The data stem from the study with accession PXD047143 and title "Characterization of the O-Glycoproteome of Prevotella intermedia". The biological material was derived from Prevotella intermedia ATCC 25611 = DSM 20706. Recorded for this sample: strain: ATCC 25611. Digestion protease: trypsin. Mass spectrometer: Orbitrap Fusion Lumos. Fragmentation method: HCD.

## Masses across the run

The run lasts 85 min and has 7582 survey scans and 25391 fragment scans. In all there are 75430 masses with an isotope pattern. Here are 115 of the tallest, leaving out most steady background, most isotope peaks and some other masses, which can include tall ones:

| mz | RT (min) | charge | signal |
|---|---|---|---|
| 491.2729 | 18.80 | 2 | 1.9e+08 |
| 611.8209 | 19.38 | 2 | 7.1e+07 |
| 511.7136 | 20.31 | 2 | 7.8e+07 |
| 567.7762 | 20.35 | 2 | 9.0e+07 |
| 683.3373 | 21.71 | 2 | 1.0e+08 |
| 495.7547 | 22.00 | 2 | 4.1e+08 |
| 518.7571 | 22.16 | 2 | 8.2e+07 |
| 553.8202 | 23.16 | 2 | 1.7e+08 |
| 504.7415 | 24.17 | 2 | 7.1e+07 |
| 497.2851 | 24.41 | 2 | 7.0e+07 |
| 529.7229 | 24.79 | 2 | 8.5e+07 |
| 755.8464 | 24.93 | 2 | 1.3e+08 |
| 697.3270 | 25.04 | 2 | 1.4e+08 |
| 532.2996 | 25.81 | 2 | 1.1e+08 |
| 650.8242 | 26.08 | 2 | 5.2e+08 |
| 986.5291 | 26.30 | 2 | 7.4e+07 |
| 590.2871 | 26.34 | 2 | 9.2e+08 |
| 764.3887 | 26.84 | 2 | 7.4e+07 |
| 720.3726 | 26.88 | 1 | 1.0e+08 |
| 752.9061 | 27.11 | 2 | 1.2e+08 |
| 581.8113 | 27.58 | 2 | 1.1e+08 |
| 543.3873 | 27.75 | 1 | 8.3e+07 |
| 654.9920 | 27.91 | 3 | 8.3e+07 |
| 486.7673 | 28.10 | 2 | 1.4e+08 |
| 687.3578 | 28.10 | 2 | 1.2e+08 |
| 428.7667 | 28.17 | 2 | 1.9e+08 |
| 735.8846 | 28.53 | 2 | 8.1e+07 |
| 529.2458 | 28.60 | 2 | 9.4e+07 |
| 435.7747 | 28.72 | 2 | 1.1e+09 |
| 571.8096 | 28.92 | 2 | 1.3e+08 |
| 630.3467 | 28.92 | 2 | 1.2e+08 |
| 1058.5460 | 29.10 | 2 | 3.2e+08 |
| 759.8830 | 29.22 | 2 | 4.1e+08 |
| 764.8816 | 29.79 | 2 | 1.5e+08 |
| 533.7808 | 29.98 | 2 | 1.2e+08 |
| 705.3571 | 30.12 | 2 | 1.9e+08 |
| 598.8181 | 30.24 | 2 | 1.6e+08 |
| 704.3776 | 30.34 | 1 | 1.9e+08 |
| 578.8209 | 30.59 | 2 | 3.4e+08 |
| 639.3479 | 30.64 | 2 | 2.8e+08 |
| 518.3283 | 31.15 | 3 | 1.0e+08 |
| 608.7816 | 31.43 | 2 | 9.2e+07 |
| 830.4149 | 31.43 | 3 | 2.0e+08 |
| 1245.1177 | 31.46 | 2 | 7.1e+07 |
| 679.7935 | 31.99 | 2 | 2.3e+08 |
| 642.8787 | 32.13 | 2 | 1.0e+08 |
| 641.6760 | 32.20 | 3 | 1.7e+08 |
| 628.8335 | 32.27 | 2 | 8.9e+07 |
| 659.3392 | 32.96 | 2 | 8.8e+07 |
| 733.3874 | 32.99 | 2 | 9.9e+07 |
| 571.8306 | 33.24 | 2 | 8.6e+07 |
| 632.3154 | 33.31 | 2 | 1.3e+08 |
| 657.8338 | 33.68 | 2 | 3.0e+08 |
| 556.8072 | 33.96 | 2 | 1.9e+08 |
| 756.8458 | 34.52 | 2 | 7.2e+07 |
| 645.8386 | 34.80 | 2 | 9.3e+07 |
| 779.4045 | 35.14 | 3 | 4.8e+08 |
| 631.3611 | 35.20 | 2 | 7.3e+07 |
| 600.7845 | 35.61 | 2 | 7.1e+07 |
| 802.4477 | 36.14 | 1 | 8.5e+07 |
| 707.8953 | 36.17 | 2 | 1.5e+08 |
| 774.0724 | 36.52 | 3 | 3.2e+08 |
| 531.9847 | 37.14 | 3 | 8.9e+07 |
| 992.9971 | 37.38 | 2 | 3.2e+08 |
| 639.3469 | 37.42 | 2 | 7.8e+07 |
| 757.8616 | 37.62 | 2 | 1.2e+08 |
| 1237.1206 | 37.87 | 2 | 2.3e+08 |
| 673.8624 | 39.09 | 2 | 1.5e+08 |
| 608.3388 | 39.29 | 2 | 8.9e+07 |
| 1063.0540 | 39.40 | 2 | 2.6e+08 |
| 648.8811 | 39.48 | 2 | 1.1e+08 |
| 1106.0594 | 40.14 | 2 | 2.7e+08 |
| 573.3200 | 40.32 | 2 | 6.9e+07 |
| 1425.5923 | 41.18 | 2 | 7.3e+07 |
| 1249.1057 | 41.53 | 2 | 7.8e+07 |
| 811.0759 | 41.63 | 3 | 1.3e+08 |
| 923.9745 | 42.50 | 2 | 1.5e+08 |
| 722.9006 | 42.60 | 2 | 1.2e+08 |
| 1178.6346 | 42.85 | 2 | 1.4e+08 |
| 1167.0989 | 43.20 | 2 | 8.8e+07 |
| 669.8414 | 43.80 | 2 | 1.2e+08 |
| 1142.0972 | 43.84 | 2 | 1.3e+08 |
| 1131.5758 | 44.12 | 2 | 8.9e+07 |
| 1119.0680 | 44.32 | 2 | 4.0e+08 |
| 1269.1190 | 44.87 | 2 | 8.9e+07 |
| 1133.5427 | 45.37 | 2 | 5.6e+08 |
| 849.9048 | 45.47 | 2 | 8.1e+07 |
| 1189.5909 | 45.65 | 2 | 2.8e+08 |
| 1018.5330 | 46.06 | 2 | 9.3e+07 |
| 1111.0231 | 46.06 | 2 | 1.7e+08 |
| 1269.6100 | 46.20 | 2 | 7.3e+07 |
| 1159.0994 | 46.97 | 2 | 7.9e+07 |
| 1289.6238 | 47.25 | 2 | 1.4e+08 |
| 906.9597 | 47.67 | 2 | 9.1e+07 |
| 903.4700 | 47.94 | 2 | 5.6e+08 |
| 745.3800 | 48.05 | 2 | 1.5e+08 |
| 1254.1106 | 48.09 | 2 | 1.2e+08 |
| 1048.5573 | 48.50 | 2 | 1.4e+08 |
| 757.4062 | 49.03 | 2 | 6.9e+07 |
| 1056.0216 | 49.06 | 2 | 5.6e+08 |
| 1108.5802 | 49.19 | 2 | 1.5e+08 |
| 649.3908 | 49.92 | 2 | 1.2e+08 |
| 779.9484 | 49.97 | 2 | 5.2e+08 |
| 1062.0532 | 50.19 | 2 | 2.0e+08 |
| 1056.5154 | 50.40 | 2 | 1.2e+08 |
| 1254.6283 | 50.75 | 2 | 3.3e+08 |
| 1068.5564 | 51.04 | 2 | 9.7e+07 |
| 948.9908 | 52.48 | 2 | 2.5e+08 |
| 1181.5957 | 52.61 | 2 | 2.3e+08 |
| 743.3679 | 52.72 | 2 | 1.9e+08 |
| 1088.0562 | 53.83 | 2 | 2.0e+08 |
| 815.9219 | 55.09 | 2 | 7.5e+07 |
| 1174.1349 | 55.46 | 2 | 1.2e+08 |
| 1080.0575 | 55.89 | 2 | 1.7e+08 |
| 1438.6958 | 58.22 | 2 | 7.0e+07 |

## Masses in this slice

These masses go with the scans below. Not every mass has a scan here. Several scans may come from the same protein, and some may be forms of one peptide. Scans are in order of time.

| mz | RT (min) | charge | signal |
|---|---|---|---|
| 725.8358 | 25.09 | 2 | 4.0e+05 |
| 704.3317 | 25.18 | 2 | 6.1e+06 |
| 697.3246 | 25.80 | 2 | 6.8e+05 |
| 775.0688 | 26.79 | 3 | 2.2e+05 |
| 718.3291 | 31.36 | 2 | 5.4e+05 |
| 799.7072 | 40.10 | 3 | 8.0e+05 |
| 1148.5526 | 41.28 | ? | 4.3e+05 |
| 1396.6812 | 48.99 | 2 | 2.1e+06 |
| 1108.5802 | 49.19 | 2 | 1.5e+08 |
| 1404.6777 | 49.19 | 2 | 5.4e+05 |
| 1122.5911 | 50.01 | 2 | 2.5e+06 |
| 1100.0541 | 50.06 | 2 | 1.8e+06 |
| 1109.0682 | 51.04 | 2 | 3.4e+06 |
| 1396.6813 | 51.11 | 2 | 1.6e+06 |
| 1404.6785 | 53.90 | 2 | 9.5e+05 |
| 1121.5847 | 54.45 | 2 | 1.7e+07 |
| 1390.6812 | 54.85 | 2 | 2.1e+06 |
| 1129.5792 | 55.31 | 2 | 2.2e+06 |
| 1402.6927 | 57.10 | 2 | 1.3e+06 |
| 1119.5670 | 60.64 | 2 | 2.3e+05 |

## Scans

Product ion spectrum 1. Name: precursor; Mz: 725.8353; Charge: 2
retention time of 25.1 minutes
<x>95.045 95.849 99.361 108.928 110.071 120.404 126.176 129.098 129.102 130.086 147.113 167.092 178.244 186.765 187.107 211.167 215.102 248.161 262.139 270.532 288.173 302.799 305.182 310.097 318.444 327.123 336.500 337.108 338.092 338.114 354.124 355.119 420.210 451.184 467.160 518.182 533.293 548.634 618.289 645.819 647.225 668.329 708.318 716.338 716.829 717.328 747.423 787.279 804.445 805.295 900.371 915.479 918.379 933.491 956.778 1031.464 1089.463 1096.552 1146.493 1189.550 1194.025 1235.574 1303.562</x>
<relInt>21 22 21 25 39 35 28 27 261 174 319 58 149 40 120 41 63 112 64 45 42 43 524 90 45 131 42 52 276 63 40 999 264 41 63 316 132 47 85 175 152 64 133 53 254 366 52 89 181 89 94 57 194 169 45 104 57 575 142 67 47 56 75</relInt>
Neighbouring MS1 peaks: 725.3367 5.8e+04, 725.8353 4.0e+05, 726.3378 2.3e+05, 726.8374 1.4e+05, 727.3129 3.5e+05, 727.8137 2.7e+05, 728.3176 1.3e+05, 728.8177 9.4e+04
Proposed sequence: C[Carbamidomethyl]H[Carbamidomethyl]YEGTLIDGTK, probability 0.75; or another sequence or form, probability 0.25
Source protein: Peptidyl-prolyl cis-trans isomerase (CTM58_07760, A0A2M8TVL6), if the peptide is right
Fragment assignments: 110.071 = immonium H, 129.102 = y1-18, 130.086 = y1-17, 147.113 = y1, 248.161 = y2, 305.182 = y3, 327.123 = a2, 337.108 = b2-18, 355.119 = b2, 420.210 = y4, 451.184 = int. YEGT, 518.182 = b3, 533.293 = y5, 645.819 = y11(2+), 647.225 = b4, 716.829 = precursor-18(2+), 717.328 = precursor-17(2+), 747.423 = y7, 787.279 = b6-18, 804.445 = y8, 805.295 = b6, 900.371 = b7-18, 915.479 = y9-18, 918.379 = b7, 933.491 = y9, 1031.464 = b8, 1096.552 = y10, 1146.493 = b9

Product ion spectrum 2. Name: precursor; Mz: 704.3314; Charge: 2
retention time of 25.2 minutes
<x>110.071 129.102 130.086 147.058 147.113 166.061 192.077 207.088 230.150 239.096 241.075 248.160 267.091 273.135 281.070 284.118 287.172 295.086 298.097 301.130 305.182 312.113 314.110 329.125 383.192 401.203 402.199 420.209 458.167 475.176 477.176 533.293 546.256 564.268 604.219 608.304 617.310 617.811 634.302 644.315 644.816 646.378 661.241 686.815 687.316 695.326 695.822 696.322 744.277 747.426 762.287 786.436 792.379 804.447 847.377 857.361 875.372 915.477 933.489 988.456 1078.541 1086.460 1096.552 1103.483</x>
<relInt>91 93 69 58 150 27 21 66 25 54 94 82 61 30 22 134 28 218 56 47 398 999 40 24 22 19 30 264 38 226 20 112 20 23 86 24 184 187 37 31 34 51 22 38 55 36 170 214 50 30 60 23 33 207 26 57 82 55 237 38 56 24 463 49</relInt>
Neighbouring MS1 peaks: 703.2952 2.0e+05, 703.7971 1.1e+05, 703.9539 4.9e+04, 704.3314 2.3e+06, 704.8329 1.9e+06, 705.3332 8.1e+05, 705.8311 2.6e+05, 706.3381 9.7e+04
Proposed sequence: C[Propionamide]HYEGTLIDGTK, probability 0.90
Source protein: Peptidyl-prolyl cis-trans isomerase (CTM58_07760, A0A2M8TVL6)
Fragment assignments: 110.071 = immonium H, 129.102 = y1-18, 130.086 = y1-17, 147.058 = a1, 147.113 = y1, 230.150 = y2-18, 248.160 = y2, 273.135 = int. HY-28, 284.118 = a2, 287.172 = y3-18, 301.130 = int. HY, 305.182 = y3, 312.113 = b2, 401.203 = int. EGTL, 402.199 = y4-18, 420.209 = y4, 475.176 = b3, 533.293 = y5, 604.219 = b4, 608.304 = y11-18(2+), 617.310 = y11(2+), 617.811 = y11(2+) M+1, 646.378 = y6, 661.241 = b5, 695.326 = precursor-18(2+), 695.822 = precursor-17(2+), 696.322 = precursor-17(2+) M+1, 744.277 = b6-18, 747.426 = y7, 762.287 = b6, 786.436 = y8-18, 804.447 = y8, 847.377 = a7, 857.361 = b7-18, 875.372 = b7, 915.477 = y9-18, 933.489 = y9, 988.456 = b8, 1078.541 = y10-18, 1096.552 = y10, 1103.483 = b9

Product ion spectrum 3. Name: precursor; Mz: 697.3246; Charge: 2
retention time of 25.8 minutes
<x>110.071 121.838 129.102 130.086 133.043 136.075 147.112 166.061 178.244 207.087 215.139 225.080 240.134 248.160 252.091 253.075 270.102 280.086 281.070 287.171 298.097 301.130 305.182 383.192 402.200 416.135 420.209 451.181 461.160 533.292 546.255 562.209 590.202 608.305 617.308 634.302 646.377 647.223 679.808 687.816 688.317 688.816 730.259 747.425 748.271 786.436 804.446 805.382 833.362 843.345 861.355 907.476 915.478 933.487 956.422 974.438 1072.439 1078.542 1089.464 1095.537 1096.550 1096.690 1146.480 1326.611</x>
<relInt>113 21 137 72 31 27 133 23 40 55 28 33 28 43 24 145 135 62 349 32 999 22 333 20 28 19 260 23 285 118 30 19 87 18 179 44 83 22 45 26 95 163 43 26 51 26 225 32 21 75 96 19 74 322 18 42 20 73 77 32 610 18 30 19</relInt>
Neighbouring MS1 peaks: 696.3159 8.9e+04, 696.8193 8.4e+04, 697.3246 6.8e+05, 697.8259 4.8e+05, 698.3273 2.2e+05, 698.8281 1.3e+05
Relative to scan 2, the neutral mass is about 14.01 Da lighter. The peaks in common include that scan's y4, y5, y6, y7, y8, y9, y10 and y11(2+). Moved by the same mass: that scan's b2 to 298.097, b3 to 461.160, b4 to 590.202, b5 to 647.223, b6 to 748.271.
Proposed sequence: C[Carbamidomethyl]HYEGTLIDGTK, probability 0.99
Source protein: Peptidyl-prolyl cis-trans isomerase (CTM58_07760, A0A2M8TVL6)
Fragment assignments: 110.071 = immonium H, 129.102 = y1-18, 130.086 = y1-17, 133.043 = a1, 136.075 = immonium Y, 147.112 = y1, 215.139 = int. TL, 248.160 = y2, 270.102 = a2, 280.086 = b2-18, 287.171 = y3-18, 298.097 = b2, 301.130 = int. HY, 305.182 = y3, 402.200 = y4-18, 420.209 = y4, 451.181 = int. YEGT, 461.160 = b3, 533.292 = y5, 562.209 = a4, 590.202 = b4, 608.305 = y11-18(2+), 617.308 = y11(2+), 646.377 = y6, 647.223 = b5, 688.317 = precursor-18(2+), 688.816 = precursor-17(2+), 730.259 = b6-18, 747.425 = y7, 748.271 = b6, 786.436 = y8-18, 804.446 = y8, 833.362 = a7, 843.345 = b7-18, 861.355 = b7, 915.478 = y9-18, 933.487 = y9, 956.422 = b8-18, 974.438 = b8, 1078.542 = y10-18, 1089.464 = b9, 1096.550 = y10, 1146.480 = b10

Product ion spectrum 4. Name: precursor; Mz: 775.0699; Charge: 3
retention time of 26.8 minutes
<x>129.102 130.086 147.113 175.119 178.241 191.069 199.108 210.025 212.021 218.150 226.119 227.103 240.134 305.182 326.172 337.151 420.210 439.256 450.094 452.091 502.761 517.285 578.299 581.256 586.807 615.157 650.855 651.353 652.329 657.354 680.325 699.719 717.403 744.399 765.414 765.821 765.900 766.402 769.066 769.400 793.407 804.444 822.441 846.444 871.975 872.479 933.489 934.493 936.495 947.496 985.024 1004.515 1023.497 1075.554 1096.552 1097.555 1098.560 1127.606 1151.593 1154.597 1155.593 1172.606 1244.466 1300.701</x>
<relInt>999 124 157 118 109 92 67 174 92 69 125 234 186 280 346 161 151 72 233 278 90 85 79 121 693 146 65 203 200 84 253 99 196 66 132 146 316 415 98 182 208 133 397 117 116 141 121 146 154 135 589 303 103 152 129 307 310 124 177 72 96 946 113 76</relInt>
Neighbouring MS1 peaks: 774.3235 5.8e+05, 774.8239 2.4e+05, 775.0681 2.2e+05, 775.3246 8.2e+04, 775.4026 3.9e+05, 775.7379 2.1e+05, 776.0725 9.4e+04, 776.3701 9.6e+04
Proposed sequence: KPSATSKVKC[Carbamidomethyl]HYEGTLIDGTK with an M+3 precursor, probability 0.90
Source protein: Peptidyl-prolyl cis-trans isomerase (CTM58_07760, A0A2M8TVL6)
Fragment assignments: 129.102 = y1-18, 130.086 = y1-17, 147.113 = y1, 305.182 = y3, 420.210 = y4, 804.444 = y8, 933.489 = y9, 934.493 = y9 M+1, 1004.515 = y18(2+), 1096.552 = y10, 1097.555 = y10 M+1, 1098.560 = y10 M+2

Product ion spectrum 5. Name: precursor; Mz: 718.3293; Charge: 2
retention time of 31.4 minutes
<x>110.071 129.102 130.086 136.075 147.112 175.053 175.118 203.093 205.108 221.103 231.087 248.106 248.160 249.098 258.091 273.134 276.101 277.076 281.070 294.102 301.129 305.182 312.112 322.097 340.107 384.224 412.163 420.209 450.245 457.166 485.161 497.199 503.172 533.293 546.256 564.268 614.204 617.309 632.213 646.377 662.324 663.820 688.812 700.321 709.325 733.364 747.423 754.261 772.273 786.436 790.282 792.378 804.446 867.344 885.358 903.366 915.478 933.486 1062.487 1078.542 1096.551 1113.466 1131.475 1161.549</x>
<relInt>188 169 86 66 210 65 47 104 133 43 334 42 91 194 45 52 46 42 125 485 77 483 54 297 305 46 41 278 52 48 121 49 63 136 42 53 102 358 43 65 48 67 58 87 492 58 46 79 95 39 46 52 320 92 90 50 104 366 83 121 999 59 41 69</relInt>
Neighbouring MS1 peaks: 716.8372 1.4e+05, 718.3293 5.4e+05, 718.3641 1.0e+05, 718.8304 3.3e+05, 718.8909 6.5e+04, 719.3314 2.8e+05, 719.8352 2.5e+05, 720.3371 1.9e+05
Against scan 3, this peptide measures about 42.01 Da heavier. Recurring here: that scan's y4, y5, y6, y7, y8, y9, y10 and y11(2+). Moved by the same mass: that scan's b2 to 340.107, b3 to 503.172, b4 to 632.213, b6 to 790.282, b7 to 903.366.
Proposed sequence: [Acetyl]-C[Carbamidomethyl]HYEGTLIDGTK, probability 0.90
Source protein: Peptidyl-prolyl cis-trans isomerase (CTM58_07760, A0A2M8TVL6)
Fragment assignments: 110.071 = immonium H, 129.102 = y1-18, 130.086 = y1-17, 136.075 = immonium Y, 147.112 = y1, 175.053 = a1, 248.160 = y2, 273.134 = int. HY-28, 301.129 = int. HY, 305.182 = y3, 312.112 = a2, 322.097 = b2-18, 340.107 = b2, 420.209 = y4, 485.161 = b3-18, 503.172 = b3, 533.293 = y5, 614.204 = b4-18, 617.309 = y11(2+), 632.213 = b4, 646.377 = y6, 709.325 = precursor-18(2+), 747.423 = y7, 772.273 = b6-18, 786.436 = y8-18, 790.282 = b6, 804.446 = y8, 885.358 = b7-18, 903.366 = b7, 915.478 = y9-18, 933.486 = y9, 1078.542 = y10-18, 1096.551 = y10, 1113.466 = b9-18, 1131.475 = b9

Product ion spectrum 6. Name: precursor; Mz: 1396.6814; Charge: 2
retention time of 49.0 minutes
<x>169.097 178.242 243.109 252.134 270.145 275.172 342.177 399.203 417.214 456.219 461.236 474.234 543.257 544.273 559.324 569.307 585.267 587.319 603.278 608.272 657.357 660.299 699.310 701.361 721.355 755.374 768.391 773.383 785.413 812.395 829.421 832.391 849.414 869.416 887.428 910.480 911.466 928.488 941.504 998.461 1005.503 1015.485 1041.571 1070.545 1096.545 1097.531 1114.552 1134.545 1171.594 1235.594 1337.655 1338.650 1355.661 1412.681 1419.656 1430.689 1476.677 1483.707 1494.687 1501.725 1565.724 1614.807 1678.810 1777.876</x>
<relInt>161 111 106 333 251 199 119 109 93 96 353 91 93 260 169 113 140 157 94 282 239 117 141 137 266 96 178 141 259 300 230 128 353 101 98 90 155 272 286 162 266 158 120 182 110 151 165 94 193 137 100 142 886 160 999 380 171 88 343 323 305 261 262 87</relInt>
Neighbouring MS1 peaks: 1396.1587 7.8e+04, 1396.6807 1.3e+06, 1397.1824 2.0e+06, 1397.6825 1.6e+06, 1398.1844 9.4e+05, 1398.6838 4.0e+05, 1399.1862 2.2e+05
Proposed sequence: GEPATFGLNQVIAGW[Oxidation]TEGVQLM[Oxidation]GEGAK, probability 0.75; or another sequence or form, probability 0.25
Source protein: Peptidyl-prolyl cis-trans isomerase (CTM58_07760, A0A2M8TVL6), if the peptide is right
Fragment assignments: 169.097 = int. PA, 243.109 = int. NQ, 252.134 = int. PAT-18, 270.145 = int. PAT, 275.172 = y3, 342.177 = int. NQV, 417.214 = int. PATF, 461.236 = y5, 474.234 = int. PATFG, 544.273 = y6-64, 585.267 = b6-18, 587.319 = int. PATFGL, 603.278 = b6, 608.272 = y6, 657.357 = y7-64, 660.299 = b7, 721.355 = y7, 755.374 = b8-18, 773.383 = b8, 785.413 = y8-64, 832.391 = y8-17, 849.414 = y8, 869.416 = b9-18, 887.428 = b9, 941.504 = y10-64, 998.461 = b10-17, 1005.503 = y10, 1015.485 = b10, 1070.545 = y11-64, 1096.545 = b11-18, 1097.531 = b11-17, 1114.552 = b11, 1134.545 = y11, 1171.594 = y12-64, 1235.594 = y12, 1419.656 = y13-18, 1430.689 = y14-64, 1476.677 = y14-18, 1494.687 = y14, 1501.725 = y15-64, 1565.724 = y15, 1614.807 = y16-64, 1678.810 = y16, 1777.876 = y17

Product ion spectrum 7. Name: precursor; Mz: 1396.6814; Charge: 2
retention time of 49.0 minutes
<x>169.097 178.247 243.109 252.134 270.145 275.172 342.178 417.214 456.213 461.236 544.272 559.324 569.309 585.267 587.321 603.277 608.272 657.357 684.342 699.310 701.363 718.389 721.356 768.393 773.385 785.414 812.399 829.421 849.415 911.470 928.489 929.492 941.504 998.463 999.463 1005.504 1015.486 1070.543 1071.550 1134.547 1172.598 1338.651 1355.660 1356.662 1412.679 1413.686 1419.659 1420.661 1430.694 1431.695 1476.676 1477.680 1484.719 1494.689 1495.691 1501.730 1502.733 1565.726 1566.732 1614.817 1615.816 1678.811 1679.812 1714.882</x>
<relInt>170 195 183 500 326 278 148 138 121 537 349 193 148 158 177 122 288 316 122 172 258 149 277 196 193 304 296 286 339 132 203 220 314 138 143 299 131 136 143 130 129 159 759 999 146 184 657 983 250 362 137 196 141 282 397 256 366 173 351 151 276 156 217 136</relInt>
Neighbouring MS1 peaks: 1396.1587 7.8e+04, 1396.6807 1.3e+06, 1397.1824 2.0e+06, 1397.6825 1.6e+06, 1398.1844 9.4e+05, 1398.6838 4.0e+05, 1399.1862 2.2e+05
Proposed sequence: GEPATFGLNQVIAGWTEGVQLM[Dioxidation]GEGAK, probability 0.25; or GEPATFGLNQVIAGW[Dioxidation]TEGVQLMGEGAK, probability 0.15; or another sequence or form, probability 0.60
Source protein: Peptidyl-prolyl cis-trans isomerase (CTM58_07760, A0A2M8TVL6), if the peptide is right
Fragment assignments (first sequence): 252.134 = int. PAT-18, 270.145 = int. PAT, 275.172 = y3, 342.178 = int. NQV, 417.214 = int. PATF, 456.213 = b5, 461.236 = y5, 585.267 = b6-18, 587.321 = int. PATFGL, 603.277 = b6, 773.385 = b8, 998.463 = b10-17, 999.463 = b10-17 M+1, 1015.486 = b10, 1419.659 = y13-18, 1420.661 = y13-18 M+1, 1476.676 = y14-18, 1477.680 = y14-18 M+1, 1494.689 = y14, 1495.691 = y14 M+1, 1565.726 = y15, 1678.811 = y16, 1679.812 = y16 M+1

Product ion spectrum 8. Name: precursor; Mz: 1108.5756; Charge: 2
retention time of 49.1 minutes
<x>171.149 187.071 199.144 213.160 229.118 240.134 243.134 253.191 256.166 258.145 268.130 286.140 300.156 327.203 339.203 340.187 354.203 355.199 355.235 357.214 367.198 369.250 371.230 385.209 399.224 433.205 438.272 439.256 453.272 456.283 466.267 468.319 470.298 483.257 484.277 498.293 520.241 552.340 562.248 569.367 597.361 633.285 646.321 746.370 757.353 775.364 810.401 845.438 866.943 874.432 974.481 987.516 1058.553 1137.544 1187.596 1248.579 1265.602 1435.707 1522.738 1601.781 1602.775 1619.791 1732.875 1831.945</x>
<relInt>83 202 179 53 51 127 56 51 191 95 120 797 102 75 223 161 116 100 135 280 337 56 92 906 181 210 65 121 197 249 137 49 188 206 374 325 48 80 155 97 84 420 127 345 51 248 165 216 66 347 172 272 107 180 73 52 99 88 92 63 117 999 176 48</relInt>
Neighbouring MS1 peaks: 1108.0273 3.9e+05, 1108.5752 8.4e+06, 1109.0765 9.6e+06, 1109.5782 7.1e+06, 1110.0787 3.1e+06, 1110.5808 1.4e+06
Proposed sequence: EGVVVLPSGLQYEVIAEGNDK, probability 0.99
Source protein: Peptidyl-prolyl cis-trans isomerase (CTM58_07760, A0A2M8TVL6)
Fragment assignments: 171.149 = int. VV-28, 187.071 = b2, 199.144 = int. VV, 213.160 = int. VL, 229.118 = int. EV, 256.166 = int. GVV, 258.145 = a3, 268.130 = b3-18, 286.140 = b3, 355.199 = int. LPSG, 355.235 = int. GVVV, 357.214 = a4, 367.198 = b4-18, 385.209 = b4, 433.205 = y4, 456.283 = a5, 466.267 = b5-18, 483.257 = int. PSGLQ, 484.277 = b5, 520.241 = int. QYEV, 562.248 = y5, 569.367 = a6, 597.361 = b6, 633.285 = y6, 646.321 = int. PSGLQY, 746.370 = y7, 810.401 = y15(2+), 845.438 = y8, 866.943 = y16(2+), 974.481 = y9, 1137.544 = y10, 1248.579 = y11-17, 1265.602 = y11, 1435.707 = y13, 1522.738 = y14, 1601.781 = y15-18, 1602.775 = y15-17, 1619.791 = y15, 1732.875 = y16, 1831.945 = y17

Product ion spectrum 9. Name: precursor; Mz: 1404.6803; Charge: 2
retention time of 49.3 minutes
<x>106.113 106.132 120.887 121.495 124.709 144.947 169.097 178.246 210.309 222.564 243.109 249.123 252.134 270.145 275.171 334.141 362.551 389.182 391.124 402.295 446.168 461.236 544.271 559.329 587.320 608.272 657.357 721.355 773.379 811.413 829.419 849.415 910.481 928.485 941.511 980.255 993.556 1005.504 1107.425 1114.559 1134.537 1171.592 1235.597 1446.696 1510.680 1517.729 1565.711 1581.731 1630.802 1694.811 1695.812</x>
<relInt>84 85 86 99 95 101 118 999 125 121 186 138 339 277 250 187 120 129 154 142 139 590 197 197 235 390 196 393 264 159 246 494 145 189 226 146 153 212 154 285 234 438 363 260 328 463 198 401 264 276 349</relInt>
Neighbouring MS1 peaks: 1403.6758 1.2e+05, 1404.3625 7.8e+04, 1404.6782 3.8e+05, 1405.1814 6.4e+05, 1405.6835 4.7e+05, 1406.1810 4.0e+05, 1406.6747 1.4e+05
Proposed sequence: GEPATFGLNQVIAGW[Dioxidation]TEGVQLM[Oxidation]GEGAK, probability 0.40; or another sequence or form, probability 0.60
Source protein: Peptidyl-prolyl cis-trans isomerase (CTM58_07760, A0A2M8TVL6), if the peptide is right
Fragment assignments: 252.134 = int. PAT-18, 270.145 = int. PAT, 275.171 = y3, 461.236 = y5, 544.271 = y6-64, 587.320 = int. PATFGL, 608.272 = y6, 657.357 = y7-64, 721.355 = y7, 773.379 = b8, 849.415 = y8, 941.511 = y10-64, 1005.504 = y10, 1114.559 = b11, 1134.537 = y11, 1171.592 = y12-64, 1235.597 = y12, 1446.696 = y14-64, 1510.680 = y14, 1517.729 = y15-64, 1581.731 = y15, 1630.802 = y16-64, 1694.811 = y16, 1695.812 = y16 M+1

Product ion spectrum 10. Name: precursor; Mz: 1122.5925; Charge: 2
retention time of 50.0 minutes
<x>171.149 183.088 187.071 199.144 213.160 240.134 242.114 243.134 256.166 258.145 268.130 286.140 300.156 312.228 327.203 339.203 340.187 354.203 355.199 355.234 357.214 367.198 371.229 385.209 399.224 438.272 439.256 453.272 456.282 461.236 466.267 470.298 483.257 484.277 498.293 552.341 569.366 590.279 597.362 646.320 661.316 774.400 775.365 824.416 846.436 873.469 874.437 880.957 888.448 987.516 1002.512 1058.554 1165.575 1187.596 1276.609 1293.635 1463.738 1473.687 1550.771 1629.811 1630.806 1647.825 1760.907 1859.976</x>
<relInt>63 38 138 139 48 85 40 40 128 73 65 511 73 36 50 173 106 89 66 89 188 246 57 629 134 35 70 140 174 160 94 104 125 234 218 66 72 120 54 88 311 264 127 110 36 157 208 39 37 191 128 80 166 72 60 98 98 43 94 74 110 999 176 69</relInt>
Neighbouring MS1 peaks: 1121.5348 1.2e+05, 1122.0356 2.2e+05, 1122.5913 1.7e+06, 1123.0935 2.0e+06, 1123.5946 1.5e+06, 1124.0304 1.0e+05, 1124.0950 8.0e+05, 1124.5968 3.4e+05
Proposed sequence: unidentified

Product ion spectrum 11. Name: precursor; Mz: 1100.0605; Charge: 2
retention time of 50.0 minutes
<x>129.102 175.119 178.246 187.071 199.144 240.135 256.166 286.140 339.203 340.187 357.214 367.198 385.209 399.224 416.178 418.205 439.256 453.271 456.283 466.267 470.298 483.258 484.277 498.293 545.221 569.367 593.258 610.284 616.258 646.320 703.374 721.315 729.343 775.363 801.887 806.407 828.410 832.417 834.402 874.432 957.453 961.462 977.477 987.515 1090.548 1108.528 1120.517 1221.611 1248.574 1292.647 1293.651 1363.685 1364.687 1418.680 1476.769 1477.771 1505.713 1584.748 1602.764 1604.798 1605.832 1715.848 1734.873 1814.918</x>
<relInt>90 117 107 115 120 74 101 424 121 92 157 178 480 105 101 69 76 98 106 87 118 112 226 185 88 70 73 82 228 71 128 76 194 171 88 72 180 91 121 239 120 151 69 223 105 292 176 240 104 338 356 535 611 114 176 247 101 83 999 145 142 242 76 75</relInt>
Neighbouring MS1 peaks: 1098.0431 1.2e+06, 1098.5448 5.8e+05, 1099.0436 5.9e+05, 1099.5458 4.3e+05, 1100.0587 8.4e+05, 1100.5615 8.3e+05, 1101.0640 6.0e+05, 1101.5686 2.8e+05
Compared with scan 8, this peptide measures about 17.03 Da lighter. The peaks in common include scan 8's b2, b3, b4 and b5. Moved by the same mass: that scan's y4 to 416.178, y5 to 545.221, y6 to 616.258, y7 to 729.343, y8 to 828.410.
Proposed sequence: EGVVVLPSGLQYEVIAEGN[Ammonia-loss]DK, probability 0.70; or another sequence or form, probability 0.30
Source protein: Peptidyl-prolyl cis-trans isomerase (CTM58_07760, A0A2M8TVL6), if the peptide is right
Fragment assignments: 129.102 = y1-18, 187.071 = b2, 256.166 = int. GVV, 286.140 = b3, 357.214 = a4, 367.198 = b4-18, 385.209 = b4, 416.178 = y4, 456.283 = a5, 466.267 = b5-18, 483.258 = int. PSGLQ, 484.277 = b5, 545.221 = y5, 616.258 = y6, 646.320 = int. PSGLQY, 729.343 = y7, 801.887 = y15(2+), 828.410 = y8, 957.453 = y9, 1120.517 = y10, 1248.574 = y11, 1418.680 = y13, 1505.713 = y14, 1584.748 = y15-18, 1602.764 = y15, 1715.848 = y16, 1814.918 = y17

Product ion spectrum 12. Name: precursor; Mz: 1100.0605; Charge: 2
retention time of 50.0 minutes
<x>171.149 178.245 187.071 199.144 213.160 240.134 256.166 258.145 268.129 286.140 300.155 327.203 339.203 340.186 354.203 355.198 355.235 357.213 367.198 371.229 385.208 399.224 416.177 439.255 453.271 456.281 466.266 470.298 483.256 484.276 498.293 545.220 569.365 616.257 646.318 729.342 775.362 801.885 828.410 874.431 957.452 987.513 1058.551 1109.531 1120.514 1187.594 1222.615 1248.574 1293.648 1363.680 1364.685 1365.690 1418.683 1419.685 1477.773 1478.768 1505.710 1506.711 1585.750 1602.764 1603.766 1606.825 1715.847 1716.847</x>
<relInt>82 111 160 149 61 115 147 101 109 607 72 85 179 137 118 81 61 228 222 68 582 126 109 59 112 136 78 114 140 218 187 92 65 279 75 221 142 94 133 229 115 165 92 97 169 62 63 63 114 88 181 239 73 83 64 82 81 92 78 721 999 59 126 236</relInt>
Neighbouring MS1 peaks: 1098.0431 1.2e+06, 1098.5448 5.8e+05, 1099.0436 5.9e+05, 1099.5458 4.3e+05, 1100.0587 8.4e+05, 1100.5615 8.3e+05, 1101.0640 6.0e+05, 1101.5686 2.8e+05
Relative to scan 8, this peptide measures about 17.03 Da lighter. Shared peaks include that scan's b2, b3, b4 and b5. Shifted by that mass: scan 8's y4 to 416.177, y5 to 545.220, y6 to 616.257, y7 to 729.342, y8 to 828.410.
Proposed sequence: EGVVVLPSGLQYEVIAEGN[Ammonia-loss]DK, probability 0.70; or another sequence or form, probability 0.30
Source protein: Peptidyl-prolyl cis-trans isomerase (CTM58_07760, A0A2M8TVL6), if the peptide is right
Fragment assignments: 171.149 = int. VV-28, 187.071 = b2, 199.144 = int. VV, 213.160 = int. VL, 256.166 = int. GVV, 258.145 = a3, 268.129 = b3-18, 286.140 = b3, 355.198 = int. LPSG, 355.235 = int. GVVV, 357.213 = a4, 367.198 = b4-18, 385.208 = b4, 416.177 = y4, 456.281 = a5, 466.266 = b5-18, 483.256 = int. PSGLQ, 484.276 = b5, 545.220 = y5, 616.257 = y6, 646.318 = int. PSGLQY, 729.342 = y7, 801.885 = y15(2+), 828.410 = y8, 957.452 = y9, 1120.514 = y10, 1248.574 = y11, 1418.683 = y13, 1419.685 = y13 M+1, 1505.710 = y14, 1506.711 = y14 M+1, 1585.750 = y15-17, 1602.764 = y15, 1603.766 = y15 M+1, 1715.847 = y16, 1716.847 = y16 M+1

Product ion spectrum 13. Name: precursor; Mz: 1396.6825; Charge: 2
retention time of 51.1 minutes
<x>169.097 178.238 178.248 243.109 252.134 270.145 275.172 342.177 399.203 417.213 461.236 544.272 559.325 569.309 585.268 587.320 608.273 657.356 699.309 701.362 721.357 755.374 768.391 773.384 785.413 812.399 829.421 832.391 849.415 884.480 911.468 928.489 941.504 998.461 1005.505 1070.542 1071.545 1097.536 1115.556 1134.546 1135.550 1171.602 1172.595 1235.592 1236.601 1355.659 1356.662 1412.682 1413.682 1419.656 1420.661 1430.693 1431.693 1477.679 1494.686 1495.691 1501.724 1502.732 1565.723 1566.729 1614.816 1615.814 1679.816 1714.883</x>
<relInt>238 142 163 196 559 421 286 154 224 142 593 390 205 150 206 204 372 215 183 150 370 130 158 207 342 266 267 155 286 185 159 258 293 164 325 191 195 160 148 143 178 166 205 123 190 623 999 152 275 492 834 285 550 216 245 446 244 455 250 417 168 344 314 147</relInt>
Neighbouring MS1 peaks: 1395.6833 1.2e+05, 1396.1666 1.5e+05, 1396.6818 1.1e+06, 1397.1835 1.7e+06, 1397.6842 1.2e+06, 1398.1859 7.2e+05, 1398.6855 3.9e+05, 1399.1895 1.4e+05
Proposed sequence: GEPATFGLNQVIAGWTEGVQLM[Dioxidation]GEGAK, probability 0.25; or GEPATFGLNQVIAGW[Dioxidation]TEGVQLMGEGAK, probability 0.15; or another sequence or form, probability 0.60
Source protein: Peptidyl-prolyl cis-trans isomerase (CTM58_07760, A0A2M8TVL6), if the peptide is right
Fragment assignments (first sequence): 252.134 = int. PAT-18, 270.145 = int. PAT, 275.172 = y3, 342.177 = int. NQV, 417.213 = int. PATF, 461.236 = y5, 585.268 = b6-18, 587.320 = int. PATFGL, 755.374 = b8-18, 773.384 = b8, 998.461 = b10-17, 1097.536 = b11-17, 1419.656 = y13-18, 1420.661 = y13-18 M+1, 1494.686 = y14, 1565.723 = y15, 1566.729 = y15 M+1

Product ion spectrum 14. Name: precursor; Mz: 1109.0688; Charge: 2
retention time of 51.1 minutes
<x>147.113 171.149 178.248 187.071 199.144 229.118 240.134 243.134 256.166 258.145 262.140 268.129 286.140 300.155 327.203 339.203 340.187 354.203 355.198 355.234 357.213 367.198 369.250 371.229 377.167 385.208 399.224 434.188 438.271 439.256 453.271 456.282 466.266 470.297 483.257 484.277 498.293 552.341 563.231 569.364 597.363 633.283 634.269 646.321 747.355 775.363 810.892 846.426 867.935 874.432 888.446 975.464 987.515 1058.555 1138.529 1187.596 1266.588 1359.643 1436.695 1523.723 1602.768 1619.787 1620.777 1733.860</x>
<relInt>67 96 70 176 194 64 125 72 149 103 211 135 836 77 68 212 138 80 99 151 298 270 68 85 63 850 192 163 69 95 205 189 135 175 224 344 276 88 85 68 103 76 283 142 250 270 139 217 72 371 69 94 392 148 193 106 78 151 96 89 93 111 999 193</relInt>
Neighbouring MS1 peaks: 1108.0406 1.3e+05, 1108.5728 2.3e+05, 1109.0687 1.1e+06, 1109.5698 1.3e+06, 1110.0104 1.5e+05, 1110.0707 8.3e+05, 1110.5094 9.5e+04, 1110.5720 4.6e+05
Against scan 8, the neutral mass is about 0.99 Da heavier. Shared peaks include scan 8's b2, b3, b4, b5 and b6. Shifted by that mass: scan 8's y4 to 434.188, y5 to 563.231, y6 to 634.269, y7 to 747.355, y8 to 846.426.
Proposed sequence: EGVVVLPSGLQYEVIAEGN[Deamidated]DK, probability 0.99
Source protein: Peptidyl-prolyl cis-trans isomerase (CTM58_07760, A0A2M8TVL6)
Fragment assignments: 147.113 = y1, 171.149 = int. VV-28, 187.071 = b2, 199.144 = int. VV, 229.118 = int. EV, 256.166 = int. GVV, 258.145 = a3, 262.140 = y2, 268.129 = b3-18, 286.140 = b3, 355.198 = int. LPSG, 355.234 = int. GVVV, 357.213 = a4, 367.198 = b4-18, 377.167 = y3, 385.208 = b4, 434.188 = y4, 456.282 = a5, 466.266 = b5-18, 483.257 = int. PSGLQ, 484.277 = b5, 563.231 = y5, 569.364 = a6, 597.363 = b6, 634.269 = y6, 646.321 = int. PSGLQY, 747.355 = y7, 810.892 = y15(2+), 846.426 = y8, 975.464 = y9, 1138.529 = y10, 1266.588 = y11, 1436.695 = y13, 1523.723 = y14, 1602.768 = y15-18, 1620.777 = y15, 1733.860 = y16

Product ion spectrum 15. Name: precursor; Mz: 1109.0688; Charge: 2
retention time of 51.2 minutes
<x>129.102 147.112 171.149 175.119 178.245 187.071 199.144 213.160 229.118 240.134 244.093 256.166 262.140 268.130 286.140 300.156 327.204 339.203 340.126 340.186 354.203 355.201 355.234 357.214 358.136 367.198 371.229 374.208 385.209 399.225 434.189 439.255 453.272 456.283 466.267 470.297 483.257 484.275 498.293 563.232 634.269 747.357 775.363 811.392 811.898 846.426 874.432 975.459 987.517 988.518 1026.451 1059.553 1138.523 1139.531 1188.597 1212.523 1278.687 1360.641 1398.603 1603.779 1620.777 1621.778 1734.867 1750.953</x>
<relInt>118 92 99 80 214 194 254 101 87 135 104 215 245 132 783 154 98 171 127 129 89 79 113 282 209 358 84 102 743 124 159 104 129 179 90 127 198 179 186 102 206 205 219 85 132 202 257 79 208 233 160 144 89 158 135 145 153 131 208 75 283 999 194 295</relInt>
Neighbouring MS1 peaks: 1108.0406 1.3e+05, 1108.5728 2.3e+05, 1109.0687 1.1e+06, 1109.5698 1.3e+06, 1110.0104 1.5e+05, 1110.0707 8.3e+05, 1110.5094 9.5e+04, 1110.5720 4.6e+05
Same precursor as scan 14 and at about the same time. Shared peaks include scan 14's y4, y5, y6, y7, y8, y9, y10 and y15.
Proposed sequence: EGVVVLPSGLQYEVIAEGN[Deamidated]DK, probability 0.98
Source protein: Peptidyl-prolyl cis-trans isomerase (CTM58_07760, A0A2M8TVL6)
Fragment assignments: 129.102 = y1-18, 147.112 = y1, 187.071 = b2, 256.166 = int. GVV, 262.140 = y2, 268.130 = b3-18, 286.140 = b3, 355.201 = int. LPSG, 355.234 = int. GVVV, 357.214 = a4, 367.198 = b4-18, 385.209 = b4, 434.189 = y4, 456.283 = a5, 466.267 = b5-18, 483.257 = int. PSGLQ, 484.275 = b5, 563.232 = y5, 634.269 = y6, 747.357 = y7, 846.426 = y8, 975.459 = y9, 1138.523 = y10, 1620.777 = y15

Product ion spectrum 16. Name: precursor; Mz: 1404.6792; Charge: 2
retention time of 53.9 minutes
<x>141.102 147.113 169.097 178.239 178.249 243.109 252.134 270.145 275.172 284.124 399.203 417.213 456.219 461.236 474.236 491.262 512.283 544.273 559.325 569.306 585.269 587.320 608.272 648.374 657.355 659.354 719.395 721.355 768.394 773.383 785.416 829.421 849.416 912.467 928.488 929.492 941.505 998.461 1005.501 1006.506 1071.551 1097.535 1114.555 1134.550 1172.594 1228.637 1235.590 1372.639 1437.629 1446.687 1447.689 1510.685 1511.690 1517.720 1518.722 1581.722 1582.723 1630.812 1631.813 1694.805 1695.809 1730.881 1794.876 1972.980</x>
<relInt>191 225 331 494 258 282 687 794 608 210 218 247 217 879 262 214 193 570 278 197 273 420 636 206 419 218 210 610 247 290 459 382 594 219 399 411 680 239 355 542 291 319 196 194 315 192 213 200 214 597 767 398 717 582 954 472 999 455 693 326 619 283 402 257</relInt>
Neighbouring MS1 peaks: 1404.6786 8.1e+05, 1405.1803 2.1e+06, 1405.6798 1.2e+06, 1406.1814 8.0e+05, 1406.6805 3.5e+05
Proposed sequence: GEPATFGLNQVIAGW[Dioxidation]TEGVQLM[Oxidation]GEGAK, probability 0.90
Source protein: Peptidyl-prolyl cis-trans isomerase (CTM58_07760, A0A2M8TVL6)
Fragment assignments: 147.113 = y1, 252.134 = int. PAT-18, 270.145 = int. PAT, 275.172 = y3, 284.124 = b3, 417.213 = int. PATF, 461.236 = y5, 474.236 = int. PATFG, 544.273 = y6-64, 585.269 = b6-18, 587.320 = int. PATFGL, 608.272 = y6, 657.355 = y7-64, 721.355 = y7, 773.383 = b8, 785.416 = y8-64, 849.416 = y8, 941.505 = y10-64, 998.461 = b10-17, 1005.501 = y10, 1097.535 = b11-17, 1114.555 = b11, 1134.550 = y11, 1235.590 = y12, 1446.687 = y14-64, 1447.689 = y14-64 M+1, 1510.685 = y14, 1511.690 = y14 M+1, 1517.720 = y15-64, 1518.722 = y15-64 M+1, 1581.722 = y15, 1630.812 = y16-64, 1631.813 = y16-64 M+1, 1694.805 = y16, 1695.809 = y16 M+1

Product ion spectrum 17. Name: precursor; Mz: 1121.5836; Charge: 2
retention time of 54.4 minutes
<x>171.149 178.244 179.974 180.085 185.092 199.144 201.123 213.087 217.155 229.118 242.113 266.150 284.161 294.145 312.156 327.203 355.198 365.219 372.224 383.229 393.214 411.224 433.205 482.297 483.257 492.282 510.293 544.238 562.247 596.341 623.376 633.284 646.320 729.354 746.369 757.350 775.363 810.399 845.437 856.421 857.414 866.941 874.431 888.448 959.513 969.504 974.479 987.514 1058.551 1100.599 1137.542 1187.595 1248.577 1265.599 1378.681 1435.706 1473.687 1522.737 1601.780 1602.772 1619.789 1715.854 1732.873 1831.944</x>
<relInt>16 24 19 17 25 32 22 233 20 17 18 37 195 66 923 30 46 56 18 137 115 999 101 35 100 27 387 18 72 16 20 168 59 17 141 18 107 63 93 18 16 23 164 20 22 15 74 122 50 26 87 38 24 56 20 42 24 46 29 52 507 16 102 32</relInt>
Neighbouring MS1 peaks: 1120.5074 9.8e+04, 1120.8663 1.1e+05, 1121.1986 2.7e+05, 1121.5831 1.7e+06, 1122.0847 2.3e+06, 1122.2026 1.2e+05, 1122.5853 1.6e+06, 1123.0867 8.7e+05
Relative to scan 8, this peptide measures about 26.02 Da heavier. Shared peaks include that scan's y11, y13, y14, y15, y15(2+), y16, y16(2+) and y17. Shifted by that mass: scan 8's b2 to 213.087, b3 to 312.156, b4 to 411.224, b5 to 510.293, b6 to 623.376.
Proposed sequence: [Delta:H(2)C(2)]-EGVVVLPSGLQYEVIAEGNDK, probability 0.90
Source protein: Peptidyl-prolyl cis-trans isomerase (CTM58_07760, A0A2M8TVL6)
Fragment assignments: 171.149 = int. VV-28, 185.092 = a2, 199.144 = int. VV, 201.123 = int. EV-28, 213.087 = b2, 229.118 = int. EV, 242.113 = int. PSG, 284.161 = a3, 294.145 = b3-18, 312.156 = b3, 355.198 = int. LPSG, 383.229 = a4, 393.214 = b4-18, 411.224 = b4, 433.205 = y4, 482.297 = a5, 483.257 = int. PSGLQ, 492.282 = b5-18, 510.293 = b5, 544.238 = y5-18, 562.247 = y5, 623.376 = b6, 633.284 = y6, 646.320 = int. PSGLQY, 746.369 = y7, 810.399 = y15(2+), 845.437 = y8, 866.941 = y16(2+), 974.479 = y9, 1137.542 = y10, 1248.577 = y11-17, 1265.599 = y11, 1378.681 = y12, 1435.706 = y13, 1522.737 = y14, 1601.780 = y15-18, 1602.772 = y15-17, 1619.789 = y15, 1715.854 = y16-17, 1732.873 = y16, 1831.944 = y17

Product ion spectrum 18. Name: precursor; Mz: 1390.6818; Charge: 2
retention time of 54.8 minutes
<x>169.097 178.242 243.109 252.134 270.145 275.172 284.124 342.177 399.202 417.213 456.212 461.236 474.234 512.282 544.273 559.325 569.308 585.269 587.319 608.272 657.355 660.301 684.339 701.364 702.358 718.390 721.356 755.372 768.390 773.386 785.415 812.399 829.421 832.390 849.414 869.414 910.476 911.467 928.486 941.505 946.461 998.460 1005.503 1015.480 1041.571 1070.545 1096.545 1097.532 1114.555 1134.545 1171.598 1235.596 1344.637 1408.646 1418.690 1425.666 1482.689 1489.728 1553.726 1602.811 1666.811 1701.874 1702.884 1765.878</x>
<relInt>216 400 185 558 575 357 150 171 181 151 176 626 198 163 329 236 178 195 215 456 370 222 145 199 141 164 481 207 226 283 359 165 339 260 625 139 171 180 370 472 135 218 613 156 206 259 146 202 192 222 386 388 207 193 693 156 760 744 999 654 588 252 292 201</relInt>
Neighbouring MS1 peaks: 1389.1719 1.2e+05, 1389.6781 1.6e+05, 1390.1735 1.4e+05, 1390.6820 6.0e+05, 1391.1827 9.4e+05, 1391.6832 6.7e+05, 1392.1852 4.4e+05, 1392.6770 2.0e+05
Compared with scan 16, the neutral mass is about 27.99 Da lighter. The peaks in common include scan 16's y3, y5, y6, y7, y8, y10, y11 and y12. Shifted by that mass: scan 16's y14 to 1482.689, y15 to 1553.726, y16 to 1666.811.
Proposed sequence: GEPATFGLNQVIAGW[Trp->Kynurenin]TEGVQLM[Oxidation]GEGAK, probability 0.90
Source protein: Peptidyl-prolyl cis-trans isomerase (CTM58_07760, A0A2M8TVL6)
Fragment assignments: 169.097 = int. PA, 243.109 = int. NQ, 252.134 = int. PAT-18, 270.145 = int. PAT, 275.172 = y3, 284.124 = b3, 342.177 = int. NQV, 417.213 = int. PATF, 456.212 = b5, 461.236 = y5, 474.234 = int. PATFG, 544.273 = y6-64, 585.269 = b6-18, 587.319 = int. PATFGL, 608.272 = y6, 657.355 = y7-64, 660.301 = b7, 721.356 = y7, 755.372 = b8-18, 773.386 = b8, 785.415 = y8-64, 832.390 = y8-17, 849.414 = y8, 869.414 = b9-18, 941.505 = y10-64, 998.460 = b10-17, 1005.503 = y10, 1015.480 = b10, 1070.545 = y11-64, 1096.545 = b11-18, 1097.532 = b11-17, 1114.555 = b11, 1134.545 = y11, 1171.598 = y12-64, 1235.596 = y12, 1408.646 = y13-17, 1418.690 = y14-64, 1425.666 = y13, 1482.689 = y14, 1489.728 = y15-64, 1553.726 = y15, 1602.811 = y16-64, 1666.811 = y16, 1701.874 = y17-64, 1702.884 = y17-64 M+1, 1765.878 = y17

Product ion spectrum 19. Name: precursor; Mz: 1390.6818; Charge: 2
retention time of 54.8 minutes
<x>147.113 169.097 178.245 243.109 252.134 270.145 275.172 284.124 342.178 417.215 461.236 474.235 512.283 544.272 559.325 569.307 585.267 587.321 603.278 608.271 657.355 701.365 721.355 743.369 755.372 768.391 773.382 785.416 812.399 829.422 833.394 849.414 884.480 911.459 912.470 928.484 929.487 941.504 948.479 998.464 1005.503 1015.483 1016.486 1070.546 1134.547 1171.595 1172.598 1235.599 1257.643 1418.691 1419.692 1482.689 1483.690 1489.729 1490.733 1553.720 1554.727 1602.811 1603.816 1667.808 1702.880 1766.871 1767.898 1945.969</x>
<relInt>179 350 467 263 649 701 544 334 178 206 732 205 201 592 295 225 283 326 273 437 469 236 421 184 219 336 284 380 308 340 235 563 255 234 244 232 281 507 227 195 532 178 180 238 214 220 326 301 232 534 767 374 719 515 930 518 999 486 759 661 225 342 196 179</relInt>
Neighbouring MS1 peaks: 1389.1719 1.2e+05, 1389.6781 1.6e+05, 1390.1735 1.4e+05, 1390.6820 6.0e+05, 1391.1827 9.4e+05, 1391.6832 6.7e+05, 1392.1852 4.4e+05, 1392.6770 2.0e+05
Same precursor as scan 18 and at about the same time. The peaks in common include scan 18's y6, y7, y8, y10, y11, y12, y14 and y15.
Proposed sequence: GEPATFGLNQVIAGW[Trp->Kynurenin]TEGVQLM[Oxidation]GEGAK, probability 0.90
Source protein: Peptidyl-prolyl cis-trans isomerase (CTM58_07760, A0A2M8TVL6)
Fragment assignments: 147.113 = y1, 252.134 = int. PAT-18, 270.145 = int. PAT, 275.172 = y3, 284.124 = b3, 342.178 = int. NQV, 417.215 = int. PATF, 461.236 = y5, 474.235 = int. PATFG, 544.272 = y6-64, 585.267 = b6-18, 587.321 = int. PATFGL, 603.278 = b6, 608.271 = y6, 657.355 = y7-64, 721.355 = y7, 755.372 = b8-18, 773.382 = b8, 785.416 = y8-64, 849.414 = y8, 884.480 = y9-64, 941.504 = y10-64, 948.479 = y9, 998.464 = b10-17, 1005.503 = y10, 1015.483 = b10, 1016.486 = b10 M+1, 1070.546 = y11-64, 1134.547 = y11, 1171.595 = y12-64, 1235.599 = y12, 1418.691 = y14-64, 1419.692 = y14-64 M+1, 1482.689 = y14, 1489.729 = y15-64, 1490.733 = y15-64 M+1, 1553.720 = y15, 1602.811 = y16-64, 1603.816 = y16-64 M+1

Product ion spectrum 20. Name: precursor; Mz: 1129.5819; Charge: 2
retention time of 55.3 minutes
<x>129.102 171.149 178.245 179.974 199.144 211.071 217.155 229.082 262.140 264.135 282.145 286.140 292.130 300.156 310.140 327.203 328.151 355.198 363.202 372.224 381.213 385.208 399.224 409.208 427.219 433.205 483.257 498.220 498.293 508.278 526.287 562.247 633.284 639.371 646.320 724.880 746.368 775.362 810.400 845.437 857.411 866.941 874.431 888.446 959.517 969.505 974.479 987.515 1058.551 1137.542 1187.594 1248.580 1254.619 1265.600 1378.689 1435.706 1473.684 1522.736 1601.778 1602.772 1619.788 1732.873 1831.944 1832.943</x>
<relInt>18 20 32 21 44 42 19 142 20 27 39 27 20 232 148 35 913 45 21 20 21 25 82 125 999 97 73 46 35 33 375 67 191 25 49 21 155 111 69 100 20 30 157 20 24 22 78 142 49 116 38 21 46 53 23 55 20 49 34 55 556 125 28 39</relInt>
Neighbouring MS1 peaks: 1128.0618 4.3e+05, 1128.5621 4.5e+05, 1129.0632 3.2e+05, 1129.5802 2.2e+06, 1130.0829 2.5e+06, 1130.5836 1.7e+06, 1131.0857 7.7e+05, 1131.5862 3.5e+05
Against scan 8, the neutral mass is about 42.01 Da heavier. The peaks in common include scan 8's y11, y13, y14, y15, y15(2+), y16, y16(2+) and y17. Moved by the same mass: scan 8's b2 to 229.082, b3 to 328.151, b4 to 427.219, b5 to 526.287, b6 to 639.371.
Proposed sequence: [Acetyl]-EGVVVLPSGLQYEVIAEGNDK, probability 0.85; or another sequence or form, probability 0.15
Source protein: Peptidyl-prolyl cis-trans isomerase (CTM58_07760, A0A2M8TVL6)
Fragment assignments: 129.102 = y1-18, 171.149 = int. VV-28, 199.144 = int. VV, 211.071 = b2-18, 229.082 = b2, 262.140 = y2, 264.135 = int. QY-28, 292.130 = int. QY, 300.156 = a3, 310.140 = b3-18, 328.151 = b3, 355.198 = int. LPSG, 399.224 = a4, 409.208 = b4-18, 427.219 = b4, 433.205 = y4, 483.257 = int. PSGLQ, 498.293 = a5, 508.278 = b5-18, 526.287 = b5, 562.247 = y5, 633.284 = y6, 639.371 = b6, 646.320 = int. PSGLQY, 746.368 = y7, 810.400 = y15(2+), 845.437 = y8, 866.941 = y16(2+), 974.479 = y9, 1137.542 = y10, 1248.580 = y11-17, 1265.600 = y11, 1378.689 = y12, 1435.706 = y13, 1522.736 = y14, 1601.778 = y15-18, 1602.772 = y15-17, 1619.788 = y15, 1732.873 = y16, 1831.944 = y17, 1832.943 = y17 M+1

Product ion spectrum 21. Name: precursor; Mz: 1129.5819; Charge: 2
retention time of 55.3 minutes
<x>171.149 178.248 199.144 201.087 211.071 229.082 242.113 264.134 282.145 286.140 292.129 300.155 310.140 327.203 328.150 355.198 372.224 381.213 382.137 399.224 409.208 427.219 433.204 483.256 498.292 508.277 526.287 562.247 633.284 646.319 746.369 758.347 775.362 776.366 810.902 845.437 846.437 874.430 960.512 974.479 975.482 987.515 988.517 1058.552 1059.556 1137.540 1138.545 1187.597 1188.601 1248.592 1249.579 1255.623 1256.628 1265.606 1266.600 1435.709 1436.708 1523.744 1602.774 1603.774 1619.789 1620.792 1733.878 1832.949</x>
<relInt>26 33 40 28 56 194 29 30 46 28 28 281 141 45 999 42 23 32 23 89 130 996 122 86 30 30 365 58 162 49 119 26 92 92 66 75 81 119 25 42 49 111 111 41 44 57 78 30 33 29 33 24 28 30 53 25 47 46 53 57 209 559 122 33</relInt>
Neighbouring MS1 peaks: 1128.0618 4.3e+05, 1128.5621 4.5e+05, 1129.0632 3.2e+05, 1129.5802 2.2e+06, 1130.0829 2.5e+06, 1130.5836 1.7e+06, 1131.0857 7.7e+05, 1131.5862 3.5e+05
The same precursor as scan 20 and at about the same time. Recurring here: that scan's y6, y7, y8, y9, y10, y11, y13 and y15.
Proposed sequence: [Acetyl]-EGVVVLPSGLQYEVIAEGNDK, probability 0.90
Source protein: Peptidyl-prolyl cis-trans isomerase (CTM58_07760, A0A2M8TVL6)
Fragment assignments: 171.149 = int. VV-28, 199.144 = int. VV, 201.087 = a2, 211.071 = b2-18, 229.082 = b2, 242.113 = int. PSG, 264.134 = int. QY-28, 292.129 = int. QY, 300.155 = a3, 310.140 = b3-18, 328.150 = b3, 355.198 = int. LPSG, 399.224 = a4, 409.208 = b4-18, 427.219 = b4, 433.204 = y4, 483.256 = int. PSGLQ, 498.292 = a5, 508.277 = b5-18, 526.287 = b5, 562.247 = y5, 633.284 = y6, 646.319 = int. PSGLQY, 746.369 = y7, 845.437 = y8, 846.437 = y8 M+1, 974.479 = y9, 975.482 = y9 M+1, 1137.540 = y10, 1138.545 = y10 M+1, 1265.606 = y11, 1435.709 = y13, 1602.774 = y15-17, 1603.774 = y15-17 M+1, 1619.789 = y15

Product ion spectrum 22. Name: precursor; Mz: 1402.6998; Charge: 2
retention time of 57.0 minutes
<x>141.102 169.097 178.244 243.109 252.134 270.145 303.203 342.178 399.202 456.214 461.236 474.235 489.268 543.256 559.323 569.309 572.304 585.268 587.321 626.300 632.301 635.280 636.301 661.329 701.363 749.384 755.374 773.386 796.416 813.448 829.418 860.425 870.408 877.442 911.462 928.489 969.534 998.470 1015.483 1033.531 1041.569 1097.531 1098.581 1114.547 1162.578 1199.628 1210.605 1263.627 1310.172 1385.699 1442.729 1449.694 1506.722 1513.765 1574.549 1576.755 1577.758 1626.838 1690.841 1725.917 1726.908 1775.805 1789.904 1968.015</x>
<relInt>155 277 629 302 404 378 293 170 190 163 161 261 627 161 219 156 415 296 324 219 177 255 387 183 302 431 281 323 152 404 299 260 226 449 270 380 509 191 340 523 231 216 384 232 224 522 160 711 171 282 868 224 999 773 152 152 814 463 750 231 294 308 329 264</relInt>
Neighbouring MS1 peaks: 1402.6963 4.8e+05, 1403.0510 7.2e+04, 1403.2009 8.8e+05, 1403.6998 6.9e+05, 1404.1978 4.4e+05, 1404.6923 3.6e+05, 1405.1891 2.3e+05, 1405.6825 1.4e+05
Proposed sequence: no peptide assigned

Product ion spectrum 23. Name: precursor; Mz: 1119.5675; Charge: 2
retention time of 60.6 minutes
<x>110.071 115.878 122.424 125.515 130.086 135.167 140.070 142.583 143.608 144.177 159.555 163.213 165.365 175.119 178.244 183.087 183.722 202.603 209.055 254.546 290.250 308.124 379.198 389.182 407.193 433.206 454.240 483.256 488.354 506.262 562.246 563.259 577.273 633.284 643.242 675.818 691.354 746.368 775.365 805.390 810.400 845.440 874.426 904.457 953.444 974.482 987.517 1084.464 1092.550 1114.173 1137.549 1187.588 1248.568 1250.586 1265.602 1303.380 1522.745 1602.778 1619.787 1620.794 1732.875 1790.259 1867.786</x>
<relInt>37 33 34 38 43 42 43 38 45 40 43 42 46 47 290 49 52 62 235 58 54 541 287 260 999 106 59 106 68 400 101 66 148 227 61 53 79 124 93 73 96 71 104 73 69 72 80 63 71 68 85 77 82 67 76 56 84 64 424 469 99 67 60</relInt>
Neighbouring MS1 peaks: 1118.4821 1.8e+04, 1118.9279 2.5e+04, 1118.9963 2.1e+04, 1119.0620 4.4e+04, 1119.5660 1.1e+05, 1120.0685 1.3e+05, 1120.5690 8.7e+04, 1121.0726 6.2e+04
Against scan 8, this peptide measures about 21.98 Da heavier. Shared peaks include that scan's y8, y9, y10, y11, y14, y15, y15(2+) and y16. Moved by the same mass: scan 8's b2 to 209.055, b3 to 308.124, b4 to 407.193, b5 to 506.262.
Proposed sequence: EGVVVLPSGLQYEVIAEGNDK with a sodium ion in place of a proton (+21.982 Da); the site is not settled, probability 0.90
Source protein: Peptidyl-prolyl cis-trans isomerase (CTM58_07760, A0A2M8TVL6)
Fragment assignments: 130.086 = y1-17, 209.055 = b2, 308.124 = b3, 379.198 = a4, 389.182 = b4-18, 407.193 = b4, 433.206 = y4, 483.256 = int. PSGLQ, 506.262 = b5, 562.246 = y5, 633.284 = y6, 746.368 = y7, 810.400 = y15(2+), 845.440 = y8, 974.482 = y9, 1137.549 = y10, 1248.568 = y11-17, 1265.602 = y11, 1522.745 = y14, 1602.778 = y15-17, 1619.787 = y15, 1620.794 = y15 M+1, 1732.875 = y16

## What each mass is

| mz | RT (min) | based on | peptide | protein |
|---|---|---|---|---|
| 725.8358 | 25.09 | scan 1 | C[Carbamidomethyl]H[Carbamidomethyl]YEGTLIDGTK (uncertain) | Peptidyl-prolyl cis-trans isomerase (A0A2M8TVL6), if the peptide is right |
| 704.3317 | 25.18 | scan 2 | C[Propionamide]HYEGTLIDGTK | Peptidyl-prolyl cis-trans isomerase (A0A2M8TVL6) |
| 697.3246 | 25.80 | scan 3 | C[Carbamidomethyl]HYEGTLIDGTK | Peptidyl-prolyl cis-trans isomerase (A0A2M8TVL6) |
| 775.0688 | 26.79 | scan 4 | KPSATSKVKC[Carbamidomethyl]HYEGTLIDGTK with an M+3 precursor | Peptidyl-prolyl cis-trans isomerase (A0A2M8TVL6) |
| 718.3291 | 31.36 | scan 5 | [Acetyl]-C[Carbamidomethyl]HYEGTLIDGTK | Peptidyl-prolyl cis-trans isomerase (A0A2M8TVL6) |
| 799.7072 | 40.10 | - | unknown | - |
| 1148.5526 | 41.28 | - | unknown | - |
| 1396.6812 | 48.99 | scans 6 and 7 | GEPATFGLNQVIAGW[Oxidation]TEGVQLM[Oxidation]GEGAK (uncertain) | Peptidyl-prolyl cis-trans isomerase (A0A2M8TVL6), if the peptide is right |
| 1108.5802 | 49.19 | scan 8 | EGVVVLPSGLQYEVIAEGNDK | Peptidyl-prolyl cis-trans isomerase (A0A2M8TVL6) |
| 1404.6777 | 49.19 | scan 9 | GEPATFGLNQVIAGW[Dioxidation]TEGVQLM[Oxidation]GEGAK (only a guess) | Peptidyl-prolyl cis-trans isomerase (A0A2M8TVL6), if the peptide is right |
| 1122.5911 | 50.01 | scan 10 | unknown | - |
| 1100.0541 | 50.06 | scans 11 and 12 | EGVVVLPSGLQYEVIAEGN[Ammonia-loss]DK (uncertain) | Peptidyl-prolyl cis-trans isomerase (A0A2M8TVL6), if the peptide is right |
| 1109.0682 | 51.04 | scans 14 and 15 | EGVVVLPSGLQYEVIAEGN[Deamidated]DK | Peptidyl-prolyl cis-trans isomerase (A0A2M8TVL6) |
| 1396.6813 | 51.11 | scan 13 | GEPATFGLNQVIAGWTEGVQLM[Dioxidation]GEGAK (only a guess) | Peptidyl-prolyl cis-trans isomerase (A0A2M8TVL6), if the peptide is right |
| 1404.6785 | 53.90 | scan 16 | GEPATFGLNQVIAGW[Dioxidation]TEGVQLM[Oxidation]GEGAK | Peptidyl-prolyl cis-trans isomerase (A0A2M8TVL6) |
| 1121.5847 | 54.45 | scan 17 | [Delta:H(2)C(2)]-EGVVVLPSGLQYEVIAEGNDK | Peptidyl-prolyl cis-trans isomerase (A0A2M8TVL6) |
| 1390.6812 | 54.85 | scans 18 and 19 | GEPATFGLNQVIAGW[Trp->Kynurenin]TEGVQLM[Oxidation]GEGAK | Peptidyl-prolyl cis-trans isomerase (A0A2M8TVL6) |
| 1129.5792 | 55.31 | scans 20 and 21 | [Acetyl]-EGVVVLPSGLQYEVIAEGNDK | Peptidyl-prolyl cis-trans isomerase (A0A2M8TVL6) |
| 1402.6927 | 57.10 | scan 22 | unknown | - |
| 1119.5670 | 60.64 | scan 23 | EGVVVLPSGLQYEVIAEGNDK plus a sodium ion in place of a proton (+21.982 Da), site not determined | Peptidyl-prolyl cis-trans isomerase (A0A2M8TVL6) |

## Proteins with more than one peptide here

- Scans 2, 3, 4, 5, 8, 14, 15, 16, 17, 18, 19, 20, 21 and 23: 4 peptides of Peptidyl-prolyl cis-trans isomerase (CTM58_07760, A0A2M8TVL6). These scans cover residues 90-131 and 139-165 of its 201 residues. Scans 1, 6, 7, 9, 11, 12 and 13 may belong here too.